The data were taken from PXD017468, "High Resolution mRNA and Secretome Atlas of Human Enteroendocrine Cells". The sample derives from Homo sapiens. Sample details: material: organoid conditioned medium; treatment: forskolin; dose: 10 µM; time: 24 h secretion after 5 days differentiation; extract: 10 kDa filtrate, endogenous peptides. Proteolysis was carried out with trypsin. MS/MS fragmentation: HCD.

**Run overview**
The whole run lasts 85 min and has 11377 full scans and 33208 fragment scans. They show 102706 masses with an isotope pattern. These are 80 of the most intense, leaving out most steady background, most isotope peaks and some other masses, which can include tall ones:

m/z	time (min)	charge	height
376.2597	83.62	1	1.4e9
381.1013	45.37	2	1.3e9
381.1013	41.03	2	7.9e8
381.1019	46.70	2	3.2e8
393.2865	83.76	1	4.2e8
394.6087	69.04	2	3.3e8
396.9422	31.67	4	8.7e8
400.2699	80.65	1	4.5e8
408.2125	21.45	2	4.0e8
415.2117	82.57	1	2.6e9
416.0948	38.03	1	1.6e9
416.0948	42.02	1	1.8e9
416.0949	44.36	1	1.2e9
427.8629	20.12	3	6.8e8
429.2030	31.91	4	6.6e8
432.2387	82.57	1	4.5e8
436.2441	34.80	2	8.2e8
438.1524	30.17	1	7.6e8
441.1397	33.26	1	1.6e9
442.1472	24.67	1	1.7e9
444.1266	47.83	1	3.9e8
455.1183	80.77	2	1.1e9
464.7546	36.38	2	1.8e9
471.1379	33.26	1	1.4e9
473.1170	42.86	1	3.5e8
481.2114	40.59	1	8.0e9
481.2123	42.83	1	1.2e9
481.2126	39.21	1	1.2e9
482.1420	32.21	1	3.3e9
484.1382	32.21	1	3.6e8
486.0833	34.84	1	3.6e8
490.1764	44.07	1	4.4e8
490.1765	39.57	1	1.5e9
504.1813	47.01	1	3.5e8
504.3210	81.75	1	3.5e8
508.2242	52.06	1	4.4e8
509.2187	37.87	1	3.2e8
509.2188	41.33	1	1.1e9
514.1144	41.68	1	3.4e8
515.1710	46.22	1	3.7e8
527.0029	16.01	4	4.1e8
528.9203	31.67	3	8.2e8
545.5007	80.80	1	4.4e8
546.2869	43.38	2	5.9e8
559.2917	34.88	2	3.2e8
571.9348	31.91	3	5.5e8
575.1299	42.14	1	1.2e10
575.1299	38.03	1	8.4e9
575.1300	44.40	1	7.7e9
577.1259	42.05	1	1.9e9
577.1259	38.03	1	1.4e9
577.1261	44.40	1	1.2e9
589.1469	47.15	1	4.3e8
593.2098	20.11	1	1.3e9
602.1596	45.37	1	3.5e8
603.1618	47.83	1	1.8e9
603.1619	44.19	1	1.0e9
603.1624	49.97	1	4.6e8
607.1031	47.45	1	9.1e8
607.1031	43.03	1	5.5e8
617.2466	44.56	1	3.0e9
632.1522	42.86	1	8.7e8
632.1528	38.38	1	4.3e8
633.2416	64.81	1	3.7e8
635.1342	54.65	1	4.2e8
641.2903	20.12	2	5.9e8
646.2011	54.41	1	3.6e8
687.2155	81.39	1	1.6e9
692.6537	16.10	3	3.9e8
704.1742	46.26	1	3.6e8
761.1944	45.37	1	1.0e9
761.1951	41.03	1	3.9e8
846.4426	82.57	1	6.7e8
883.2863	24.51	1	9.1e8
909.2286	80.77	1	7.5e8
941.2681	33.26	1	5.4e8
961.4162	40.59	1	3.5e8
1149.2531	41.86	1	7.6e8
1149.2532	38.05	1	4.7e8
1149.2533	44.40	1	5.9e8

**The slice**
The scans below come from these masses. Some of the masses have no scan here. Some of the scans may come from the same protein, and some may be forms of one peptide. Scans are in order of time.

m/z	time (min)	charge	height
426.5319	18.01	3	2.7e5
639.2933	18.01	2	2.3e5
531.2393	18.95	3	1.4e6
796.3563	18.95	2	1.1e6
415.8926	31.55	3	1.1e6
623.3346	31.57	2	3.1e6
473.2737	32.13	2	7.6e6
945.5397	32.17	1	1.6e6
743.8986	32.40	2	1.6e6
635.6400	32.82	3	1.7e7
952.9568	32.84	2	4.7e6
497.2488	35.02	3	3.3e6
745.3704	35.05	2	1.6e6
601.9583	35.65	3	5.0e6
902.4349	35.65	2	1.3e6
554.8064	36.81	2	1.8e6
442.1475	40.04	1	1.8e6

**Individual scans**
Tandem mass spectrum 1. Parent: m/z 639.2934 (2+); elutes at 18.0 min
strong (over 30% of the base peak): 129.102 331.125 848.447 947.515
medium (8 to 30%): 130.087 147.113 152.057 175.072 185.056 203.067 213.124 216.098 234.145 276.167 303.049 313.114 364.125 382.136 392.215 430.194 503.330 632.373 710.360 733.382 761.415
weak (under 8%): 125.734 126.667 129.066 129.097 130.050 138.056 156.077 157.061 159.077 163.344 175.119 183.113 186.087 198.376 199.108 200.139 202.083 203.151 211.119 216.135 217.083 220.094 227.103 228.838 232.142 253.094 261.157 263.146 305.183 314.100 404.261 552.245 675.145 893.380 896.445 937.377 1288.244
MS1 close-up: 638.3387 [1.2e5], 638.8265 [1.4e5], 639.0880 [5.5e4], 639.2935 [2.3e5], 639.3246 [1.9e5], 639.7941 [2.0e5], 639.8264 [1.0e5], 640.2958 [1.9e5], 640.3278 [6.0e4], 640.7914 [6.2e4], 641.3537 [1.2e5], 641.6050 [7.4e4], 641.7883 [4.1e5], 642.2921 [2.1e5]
Peptide: EDHYNNLSASK
Estimated confidence: 0.90
Other contenders: none close
Source protein: Keratin, type I cytoskeletal 19 (KRT19, P08727) (or a close relative)
Interpreted peaks: 129.10 y1-H2O+, 130.09 y1-NH3+, 147.11 y1+, 216.14 y2-H2O+, 217.08 a2+, 234.15 y2+, 305.18 y3+, 364.13 b3-H2O+, 382.14 b3+, 392.22 y4+, 733.38 y7+, 896.45 y8+

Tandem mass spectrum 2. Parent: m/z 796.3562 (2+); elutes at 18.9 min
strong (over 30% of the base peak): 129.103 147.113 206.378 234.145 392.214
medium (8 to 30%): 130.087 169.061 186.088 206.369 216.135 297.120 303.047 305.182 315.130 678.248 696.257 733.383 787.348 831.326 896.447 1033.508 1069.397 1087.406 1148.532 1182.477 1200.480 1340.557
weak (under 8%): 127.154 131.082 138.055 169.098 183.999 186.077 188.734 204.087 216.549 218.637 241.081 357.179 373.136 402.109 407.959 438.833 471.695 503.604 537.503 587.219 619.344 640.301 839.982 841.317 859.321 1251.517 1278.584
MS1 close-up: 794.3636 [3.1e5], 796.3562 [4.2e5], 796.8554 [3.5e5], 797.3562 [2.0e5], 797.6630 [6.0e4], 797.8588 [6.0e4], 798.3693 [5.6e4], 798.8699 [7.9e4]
Relative to scan 1, the neutral mass is about 314.13 Da heavier. Recurring here: scan 1's y1+, y2+, y3+, y4+, y7+ and y8+. Shifted by that mass: scan 1's b3+ to 696.26 (b6+ here).
Peptide: EGQEDHYNNLSASK
Estimated confidence: 0.99
Other contenders: none close
Source protein: Keratin, type I cytoskeletal 19 (KRT19, P08727) (or a close relative)
Interpreted peaks: 129.10 y1-H2O+, 130.09 y1-NH3+, 147.11 y1+, 169.06 b2-H2O+, 186.09 int. GQ, 216.14 y2-H2O+, 234.15 y2+, 297.12 b3-H2O+, 305.18 y3+, 315.13 b3+, 373.14 int. QED, 392.21 y4+, 619.34 y6+, 678.25 b6-H2O+, 696.26 b6+, 733.38 y7+, 787.35 parent-H2O++, 831.33 a7+, 841.32 b7-H2O+, 859.32 b7+, 896.45 y8+, 1033.51 y9+, 1069.40 b9-H2O+, 1087.41 b9+, 1148.53 y10+, 1182.48 b10-H2O+, 1200.48 b10+, 1340.56 b12-H2O+

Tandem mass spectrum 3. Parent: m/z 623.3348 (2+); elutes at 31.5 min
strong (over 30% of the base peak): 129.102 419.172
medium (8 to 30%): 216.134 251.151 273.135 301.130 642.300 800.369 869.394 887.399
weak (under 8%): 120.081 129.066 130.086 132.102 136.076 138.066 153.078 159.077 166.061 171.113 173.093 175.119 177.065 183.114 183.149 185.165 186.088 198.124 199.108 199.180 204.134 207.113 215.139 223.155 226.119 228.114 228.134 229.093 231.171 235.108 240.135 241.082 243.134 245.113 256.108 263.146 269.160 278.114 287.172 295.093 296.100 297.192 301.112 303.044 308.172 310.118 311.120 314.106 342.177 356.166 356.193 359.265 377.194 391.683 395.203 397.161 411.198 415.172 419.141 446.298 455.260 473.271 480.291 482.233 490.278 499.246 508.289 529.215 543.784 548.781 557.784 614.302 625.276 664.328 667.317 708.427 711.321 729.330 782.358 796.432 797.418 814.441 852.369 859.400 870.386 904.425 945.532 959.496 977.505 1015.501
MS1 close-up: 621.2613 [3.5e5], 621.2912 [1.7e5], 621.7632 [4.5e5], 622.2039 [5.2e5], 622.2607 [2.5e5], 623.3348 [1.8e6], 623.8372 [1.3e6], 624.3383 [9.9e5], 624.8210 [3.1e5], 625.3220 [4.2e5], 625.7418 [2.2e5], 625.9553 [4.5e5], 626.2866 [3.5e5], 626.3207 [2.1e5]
Peptide: HYNNLSASKVL
Estimated confidence: 0.99
Other contenders: none close
Source protein: Keratin, type I cytoskeletal 19 (KRT19, P08727) (or a close relative)
Interpreted peaks: 132.10 y1+, 136.08 immonium Y, 231.17 y2+, 269.16 int. ASK-H2O, 273.14 a2+, 287.17 int. ASK, 301.13 b2+, 342.18 int. NNL, 356.17 b6-H2O++, 359.27 y3+, 391.68 b7-H2O++, 397.16 b3-H2O+, 415.17 b3+, 446.30 y4+, 473.27 y9++, 499.25 b9-H2O++, 529.22 b4+, 548.78 b10-H2O++, 557.78 b10++, 614.30 a5+, 625.28 b5-NH3+, 642.30 b5+, 711.32 b6-H2O+, 729.33 b6+, 782.36 b7-H2O+, 800.37 b7+, 859.40 a8+, 869.39 b8-H2O+, 887.40 b8+, 945.53 y9+, 1015.50 b9+

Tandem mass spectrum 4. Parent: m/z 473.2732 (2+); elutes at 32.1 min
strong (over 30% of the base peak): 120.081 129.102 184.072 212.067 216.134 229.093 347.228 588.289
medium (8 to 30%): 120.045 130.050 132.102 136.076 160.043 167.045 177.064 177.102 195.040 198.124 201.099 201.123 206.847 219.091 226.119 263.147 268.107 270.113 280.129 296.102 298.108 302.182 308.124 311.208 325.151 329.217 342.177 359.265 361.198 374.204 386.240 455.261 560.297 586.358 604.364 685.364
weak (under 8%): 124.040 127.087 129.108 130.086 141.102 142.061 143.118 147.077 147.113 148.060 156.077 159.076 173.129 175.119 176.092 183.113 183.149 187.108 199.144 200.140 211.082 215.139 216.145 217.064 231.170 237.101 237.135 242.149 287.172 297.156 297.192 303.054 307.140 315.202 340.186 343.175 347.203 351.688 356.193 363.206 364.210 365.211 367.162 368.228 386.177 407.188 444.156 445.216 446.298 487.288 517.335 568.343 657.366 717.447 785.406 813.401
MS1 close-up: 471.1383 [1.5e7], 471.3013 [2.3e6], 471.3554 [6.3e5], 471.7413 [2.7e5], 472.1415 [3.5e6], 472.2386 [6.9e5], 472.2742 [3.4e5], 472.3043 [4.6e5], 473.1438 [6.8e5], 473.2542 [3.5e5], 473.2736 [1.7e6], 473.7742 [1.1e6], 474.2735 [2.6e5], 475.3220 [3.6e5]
Against scan 3, the neutral mass is about 300.12 Da lighter. The peaks in common include scan 3's y1+, y2+, y3+ and y4+. Moved by the same mass: scan 3's b4+ to 229.09 (b2+ here), b5+ to 342.18 (b3+ here).
Peptide: NNLSASKVL
Estimated confidence: 0.99
Other contenders: none close
Source protein: Keratin, type I cytoskeletal 19 (KRT19, P08727) (or a close relative)
Interpreted peaks: 132.10 y1+, 201.10 a2+, 211.08 b2-H2O+, 212.07 b2-NH3+, 215.14 y4-NH3++, 229.09 b2+, 231.17 y2+, 325.15 b3-NH3+, 342.18 b3+, 359.27 y3+, 446.30 y4+, 517.34 y5+, 586.36 y6-H2O+, 604.36 y6+, 717.45 y7+

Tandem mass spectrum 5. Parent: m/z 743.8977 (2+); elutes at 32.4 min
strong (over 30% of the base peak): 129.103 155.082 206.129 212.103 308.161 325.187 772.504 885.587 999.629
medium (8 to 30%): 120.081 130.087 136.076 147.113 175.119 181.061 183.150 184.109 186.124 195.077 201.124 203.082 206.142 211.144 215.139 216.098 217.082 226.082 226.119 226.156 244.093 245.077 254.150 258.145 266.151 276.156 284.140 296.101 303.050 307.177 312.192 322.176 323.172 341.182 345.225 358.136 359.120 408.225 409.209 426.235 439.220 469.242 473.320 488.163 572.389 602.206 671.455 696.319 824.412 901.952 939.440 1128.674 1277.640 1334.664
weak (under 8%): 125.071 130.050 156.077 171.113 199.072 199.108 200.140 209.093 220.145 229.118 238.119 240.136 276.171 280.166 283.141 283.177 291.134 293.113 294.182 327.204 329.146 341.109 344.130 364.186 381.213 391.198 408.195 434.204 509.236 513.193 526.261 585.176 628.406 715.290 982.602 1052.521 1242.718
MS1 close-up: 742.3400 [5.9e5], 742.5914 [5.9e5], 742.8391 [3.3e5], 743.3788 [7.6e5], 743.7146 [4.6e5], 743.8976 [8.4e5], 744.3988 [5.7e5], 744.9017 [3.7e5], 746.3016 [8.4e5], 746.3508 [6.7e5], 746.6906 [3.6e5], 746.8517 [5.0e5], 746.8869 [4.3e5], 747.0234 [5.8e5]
Peptide: DENENITVVKGIR
Estimated confidence: 0.99
Other contenders: none close
Source protein: MICOS complex subunit MIC19 (CHCHD3, Q9NX63)
Interpreted peaks: 175.12 y1+, 217.08 a2+, 245.08 b2+, 341.11 b3-H2O+, 345.23 y3+, 358.14 int. NEN, 359.12 b3+, 473.32 y4+, 488.16 b4+, 572.39 y5+, 585.18 b5-NH3+, 602.21 b5+, 671.46 y6+, 715.29 b6+, 772.50 y7+, 885.59 y8+, 982.60 y9-NH3+, 999.63 y9+, 1128.67 y10+, 1242.72 y11+

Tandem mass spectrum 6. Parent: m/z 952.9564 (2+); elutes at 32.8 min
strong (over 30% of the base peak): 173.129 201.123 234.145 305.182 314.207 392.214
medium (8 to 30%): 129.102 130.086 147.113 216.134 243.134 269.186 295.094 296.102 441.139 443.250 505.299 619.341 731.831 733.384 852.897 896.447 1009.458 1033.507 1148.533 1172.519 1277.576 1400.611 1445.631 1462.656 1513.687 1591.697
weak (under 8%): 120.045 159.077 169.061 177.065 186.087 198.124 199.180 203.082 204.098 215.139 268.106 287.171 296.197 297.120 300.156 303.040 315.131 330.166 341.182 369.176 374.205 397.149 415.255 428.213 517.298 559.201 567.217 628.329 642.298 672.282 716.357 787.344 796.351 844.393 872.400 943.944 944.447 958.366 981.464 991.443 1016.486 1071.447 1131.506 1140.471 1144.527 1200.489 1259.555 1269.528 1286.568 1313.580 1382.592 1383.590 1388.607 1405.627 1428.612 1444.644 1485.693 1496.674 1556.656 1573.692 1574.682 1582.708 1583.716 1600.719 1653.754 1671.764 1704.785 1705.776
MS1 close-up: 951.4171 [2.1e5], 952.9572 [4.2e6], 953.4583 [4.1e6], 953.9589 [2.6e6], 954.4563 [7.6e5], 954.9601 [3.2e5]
Compared with scan 2, this peptide measures about 313.20 Da heavier. Shared peaks include scan 2's y2+, y3+, y4+, y6+, y7+, y8+, y9+ and y10+. Shifted by that mass: scan 2's b3+ to 628.33 (b6+ here), b6+ to 1009.46 (b9+ here), b7+ to 1172.52 (b10+ here), b9+ to 1400.61 (b12+ here), b10+ to 1513.69 (b13+ here).
Peptide: SLLEGQEDHYNNLSASK
Estimated confidence: 0.99
Other contenders: none close
Source protein: Keratin, type I cytoskeletal 19 (KRT19, P08727) (or a close relative)
Interpreted peaks: 129.10 y1-H2O+, 130.09 y1-NH3+, 147.11 y1+, 159.08 int. SA, 173.13 a2+, 186.09 int. GQ, 201.12 b2+, 215.14 int. LE-CO, 216.13 y2-H2O+, 234.15 y2+, 243.13 int. LE, 287.17 y3-H2O+, 296.20 b3-H2O+, 297.12 int. EGQ-H2O, 300.16 int. LEG, 305.18 y3+, 314.21 b3+, 315.13 int. EGQ, 374.21 y4-H2O+, 392.21 y4+, 415.26 a4+, 428.21 int. LEGQ, 443.25 b4+, 505.30 y5+, 619.34 y6+, 628.33 b6+, 716.36 y7-NH3+, 731.83 y13++, 733.38 y7+, 787.34 y14-H2O++, 796.35 y14++, 852.90 y15++, 872.40 b8+, 896.45 y8+, 943.94 parent-H2O++, 944.45 parent-NH3++, 981.46 a9+, 991.44 b9-H2O+, 1009.46 b9+, 1016.49 y9-NH3+, 1033.51 y9+, 1131.51 y10-NH3+, 1144.53 a10+, 1148.53 y10+, 1172.52 b10+, 1259.56 y11-H2O+, 1269.53 b11-NH3+, 1277.58 y11+, 1286.57 b11+, 1382.59 b12-H2O+, 1383.59 b12-NH3+, 1388.61 y12-NH3+, 1400.61 b12+, 1405.63 y12+, 1444.64 y13-H2O+, 1445.63 y13-NH3+, 1462.66 y13+, 1485.69 a13+, 1496.67 b13-NH3+, 1513.69 b13+, 1573.69 y14-H2O+, 1574.68 y14-NH3+, 1582.71 b14-H2O+, 1583.72 b14-H2O+ iso1, 1591.70 y14+, 1600.72 b14+, 1653.75 b15-H2O+, 1671.76 b15+, 1704.79 y15+, 1705.78 y15+ iso1

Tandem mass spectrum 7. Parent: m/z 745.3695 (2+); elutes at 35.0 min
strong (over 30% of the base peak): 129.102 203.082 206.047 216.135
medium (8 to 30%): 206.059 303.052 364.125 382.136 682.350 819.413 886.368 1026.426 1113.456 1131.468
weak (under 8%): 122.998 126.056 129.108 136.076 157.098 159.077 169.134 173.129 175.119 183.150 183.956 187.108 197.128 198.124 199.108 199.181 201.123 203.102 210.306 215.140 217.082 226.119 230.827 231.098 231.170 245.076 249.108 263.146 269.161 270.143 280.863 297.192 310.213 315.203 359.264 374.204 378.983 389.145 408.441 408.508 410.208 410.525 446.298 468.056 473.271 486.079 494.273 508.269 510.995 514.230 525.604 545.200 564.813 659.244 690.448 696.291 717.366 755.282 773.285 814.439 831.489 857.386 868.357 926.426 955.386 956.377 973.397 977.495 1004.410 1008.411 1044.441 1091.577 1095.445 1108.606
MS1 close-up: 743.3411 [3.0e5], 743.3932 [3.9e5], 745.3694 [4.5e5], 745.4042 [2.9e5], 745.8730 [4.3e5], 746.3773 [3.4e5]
Relative to scan 1, this peptide measures about 212.15 Da heavier. Shared peaks include that scan's b3+. Shifted by that mass: scan 1's y1+ to 359.26 (y3+ here), y2+ to 446.30 (y4+ here), y8+ to 1108.61 (y10+ here).
Peptide: EDHYNNLSASKVL
Estimated confidence: 0.99
Other contenders: none close
Source protein: Keratin, type I cytoskeletal 19 (KRT19, P08727) (or a close relative)
Interpreted peaks: 136.08 immonium Y, 217.08 a2+, 231.17 y2+, 245.08 b2+, 297.19 int. SKV-H2O, 315.20 int. SKV, 359.26 y3+, 364.13 b3-H2O+, 374.20 int. SASK, 382.14 b3+, 446.30 y4+, 473.27 y9++, 545.20 b4+, 659.24 b5+, 755.28 b6-H2O+, 773.29 b6+, 831.49 y8+, 868.36 b7-H2O+, 886.37 b7+, 955.39 b8-H2O+, 956.38 b8-NH3+, 973.40 b8+, 1026.43 b9-H2O+, 1044.44 b9+, 1091.58 y10-NH3+, 1108.61 y10+, 1113.46 b10-H2O+, 1131.47 b10+

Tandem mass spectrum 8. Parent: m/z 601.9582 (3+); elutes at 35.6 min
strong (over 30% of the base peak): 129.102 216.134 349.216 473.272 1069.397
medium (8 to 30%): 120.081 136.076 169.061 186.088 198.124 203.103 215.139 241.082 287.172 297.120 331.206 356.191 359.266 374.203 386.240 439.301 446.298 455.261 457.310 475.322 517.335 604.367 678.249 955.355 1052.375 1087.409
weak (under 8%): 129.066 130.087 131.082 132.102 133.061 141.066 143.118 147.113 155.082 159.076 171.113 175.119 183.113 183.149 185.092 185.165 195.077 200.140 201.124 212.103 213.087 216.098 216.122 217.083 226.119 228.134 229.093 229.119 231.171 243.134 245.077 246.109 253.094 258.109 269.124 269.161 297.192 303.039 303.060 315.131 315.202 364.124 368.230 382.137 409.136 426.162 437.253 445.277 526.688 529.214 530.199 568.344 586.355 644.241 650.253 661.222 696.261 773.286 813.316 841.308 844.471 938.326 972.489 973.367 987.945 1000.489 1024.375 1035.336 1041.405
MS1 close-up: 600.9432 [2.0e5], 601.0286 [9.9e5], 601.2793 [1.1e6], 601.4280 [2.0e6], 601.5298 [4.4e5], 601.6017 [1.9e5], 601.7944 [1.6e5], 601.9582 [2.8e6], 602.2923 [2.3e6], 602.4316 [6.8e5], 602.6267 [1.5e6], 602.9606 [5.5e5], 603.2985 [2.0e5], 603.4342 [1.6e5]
Relative to scan 2, this peptide measures about 212.15 Da heavier. Recurring here: scan 2's b3+, b6+ and b9+. Shifted by that mass: scan 2's y1+ to 359.27 (y3+ here), y2+ to 446.30 (y4+ here), y3+ to 517.34 (y5+ here), y4+ to 604.37 (y6+ here).
Peptide: EGQEDHYNNLSASKVL
Estimated confidence: 0.99
Other contenders: none close
Source protein: Keratin, type I cytoskeletal 19 (KRT19, P08727) (or a close relative)
Interpreted peaks: 132.10 y1+, 136.08 immonium Y, 159.08 a2+, 169.06 b2-H2O+, 215.14 y4-NH3++, 231.17 y2+, 246.11 int. SAS, 269.16 int. ASK-H2O, 287.17 int. ASK, 297.12 b3-H2O+, 297.19 int. SKV-H2O, 315.13 b3+, 315.20 int. SKV, 359.27 y3+, 364.12 int. EDH-H2O, 374.20 int. SASK, 382.14 int. EDH, 386.24 int. ASKV, 426.16 b4-H2O+, 446.30 y4+, 473.27 y9++, 517.34 y5+, 529.21 int. HYNN, 530.20 int. DHYN, 586.36 y6-H2O+, 604.37 y6+, 678.25 b6-H2O+, 696.26 b6+, 841.31 b7-H2O+, 955.36 b8-H2O+, 973.37 b8+, 1069.40 b9-H2O+, 1087.41 b9+

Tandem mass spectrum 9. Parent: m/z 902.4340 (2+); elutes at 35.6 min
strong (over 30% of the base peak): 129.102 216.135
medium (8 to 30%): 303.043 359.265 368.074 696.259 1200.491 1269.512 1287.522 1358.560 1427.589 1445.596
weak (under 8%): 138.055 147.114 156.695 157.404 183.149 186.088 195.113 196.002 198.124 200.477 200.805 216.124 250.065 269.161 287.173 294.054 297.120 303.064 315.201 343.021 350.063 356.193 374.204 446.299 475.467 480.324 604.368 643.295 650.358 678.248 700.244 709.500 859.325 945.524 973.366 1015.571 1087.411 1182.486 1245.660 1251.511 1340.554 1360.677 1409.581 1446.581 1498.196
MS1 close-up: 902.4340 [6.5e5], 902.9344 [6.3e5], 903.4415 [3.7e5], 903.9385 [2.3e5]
The same neutral mass as scan 8, in a different charge state and at about the same time. Shared peaks include that scan's b6+, b8+, b9+, y3+, y4+ and y6+.
Peptide: EGQEDHYNNLSASKVL
Estimated confidence: 0.99
Other contenders: none close
Source protein: Keratin, type I cytoskeletal 19 (KRT19, P08727) (or a close relative)
Interpreted peaks: 269.16 int. ASK-H2O, 287.17 int. ASK, 297.12 b3-H2O+, 315.20 int. SKV, 359.27 y3+, 374.20 int. SASK, 446.30 y4+, 604.37 y6+, 678.25 b6-H2O+, 696.26 b6+, 859.33 b7+, 973.37 b8+, 1087.41 b9+, 1182.49 b10-H2O+, 1200.49 b10+, 1245.66 y11+, 1269.51 b11-H2O+, 1287.52 b11+, 1340.55 b12-H2O+, 1358.56 b12+, 1360.68 y12+, 1427.59 b13-H2O+, 1445.60 b13+

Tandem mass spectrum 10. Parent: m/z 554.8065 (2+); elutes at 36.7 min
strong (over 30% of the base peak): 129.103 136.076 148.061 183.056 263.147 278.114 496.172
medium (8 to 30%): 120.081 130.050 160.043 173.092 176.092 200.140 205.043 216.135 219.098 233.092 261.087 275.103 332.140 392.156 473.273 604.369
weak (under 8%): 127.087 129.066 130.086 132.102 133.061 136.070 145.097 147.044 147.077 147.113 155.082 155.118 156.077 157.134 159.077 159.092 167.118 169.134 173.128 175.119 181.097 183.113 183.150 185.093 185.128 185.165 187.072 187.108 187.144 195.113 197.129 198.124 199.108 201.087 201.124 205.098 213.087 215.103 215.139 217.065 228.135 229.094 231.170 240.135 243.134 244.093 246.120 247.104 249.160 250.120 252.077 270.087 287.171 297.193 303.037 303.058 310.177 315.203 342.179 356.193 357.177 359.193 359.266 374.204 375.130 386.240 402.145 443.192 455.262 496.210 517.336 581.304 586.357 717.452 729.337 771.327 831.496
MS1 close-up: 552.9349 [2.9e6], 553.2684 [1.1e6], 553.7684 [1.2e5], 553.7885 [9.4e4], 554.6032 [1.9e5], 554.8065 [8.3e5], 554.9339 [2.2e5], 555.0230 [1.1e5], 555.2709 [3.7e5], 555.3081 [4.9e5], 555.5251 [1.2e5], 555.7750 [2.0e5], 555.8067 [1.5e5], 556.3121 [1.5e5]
Relative to scan 3, this peptide measures about 137.06 Da lighter. Shared peaks include that scan's y1+, y2+, y3+ and y9++. Shifted by that mass: that scan's b3+ to 278.11 (b2+ here), b4+ to 392.16 (b3+ here).
Peptide: YNNLSASKVL
Estimated confidence: 0.95
Other contenders: none close
Source protein: Keratin, type I cytoskeletal 19 (KRT19, P08727) (or a close relative)
Interpreted peaks: 132.10 y1+, 136.08 immonium Y, 231.17 y2+, 250.12 a2+, 261.09 b2-NH3+, 278.11 b2+, 287.17 int. ASK, 297.19 int. SKV-H2O, 315.20 int. SKV, 342.18 int. NNL, 359.19 int. LSAS, 359.27 y3+, 374.20 int. SASK, 375.13 b3-NH3+, 386.24 int. ASKV, 392.16 b3+, 473.27 y9++, 517.34 y5+, 586.36 y6-H2O+, 604.37 y6+, 717.45 y7+, 831.50 y8+

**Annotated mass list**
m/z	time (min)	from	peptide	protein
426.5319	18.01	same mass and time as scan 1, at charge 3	EDHYNNLSASK	KRT19 (or a close relative)
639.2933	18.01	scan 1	EDHYNNLSASK	KRT19 (or a close relative)
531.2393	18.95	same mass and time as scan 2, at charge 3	EGQEDHYNNLSASK	KRT19 (or a close relative)
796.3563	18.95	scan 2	EGQEDHYNNLSASK	KRT19 (or a close relative)
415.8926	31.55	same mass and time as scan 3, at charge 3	HYNNLSASKVL	KRT19 (or a close relative)
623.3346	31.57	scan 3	HYNNLSASKVL	KRT19 (or a close relative)
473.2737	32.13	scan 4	NNLSASKVL	KRT19 (or a close relative)
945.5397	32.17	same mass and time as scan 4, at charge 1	NNLSASKVL	KRT19 (or a close relative)
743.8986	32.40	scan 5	DENENITVVKGIR	CHCHD3
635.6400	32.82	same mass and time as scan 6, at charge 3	SLLEGQEDHYNNLSASK	KRT19 (or a close relative)
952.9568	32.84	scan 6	SLLEGQEDHYNNLSASK	KRT19 (or a close relative)
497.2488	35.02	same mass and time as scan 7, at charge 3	EDHYNNLSASKVL	KRT19 (or a close relative)
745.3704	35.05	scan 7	EDHYNNLSASKVL	KRT19 (or a close relative)
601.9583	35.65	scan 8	EGQEDHYNNLSASKVL	KRT19 (or a close relative)
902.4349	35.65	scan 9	EGQEDHYNNLSASKVL	KRT19 (or a close relative)
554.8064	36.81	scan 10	YNNLSASKVL	KRT19 (or a close relative)
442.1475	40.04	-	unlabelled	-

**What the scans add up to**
- Scans 1, 2, 3, 4, 6, 7, 8, 9 and 10: 8 peptides of Keratin, type I cytoskeletal 19 (KRT19, P08727). These scans cover residues 382-400 of its 400 residues.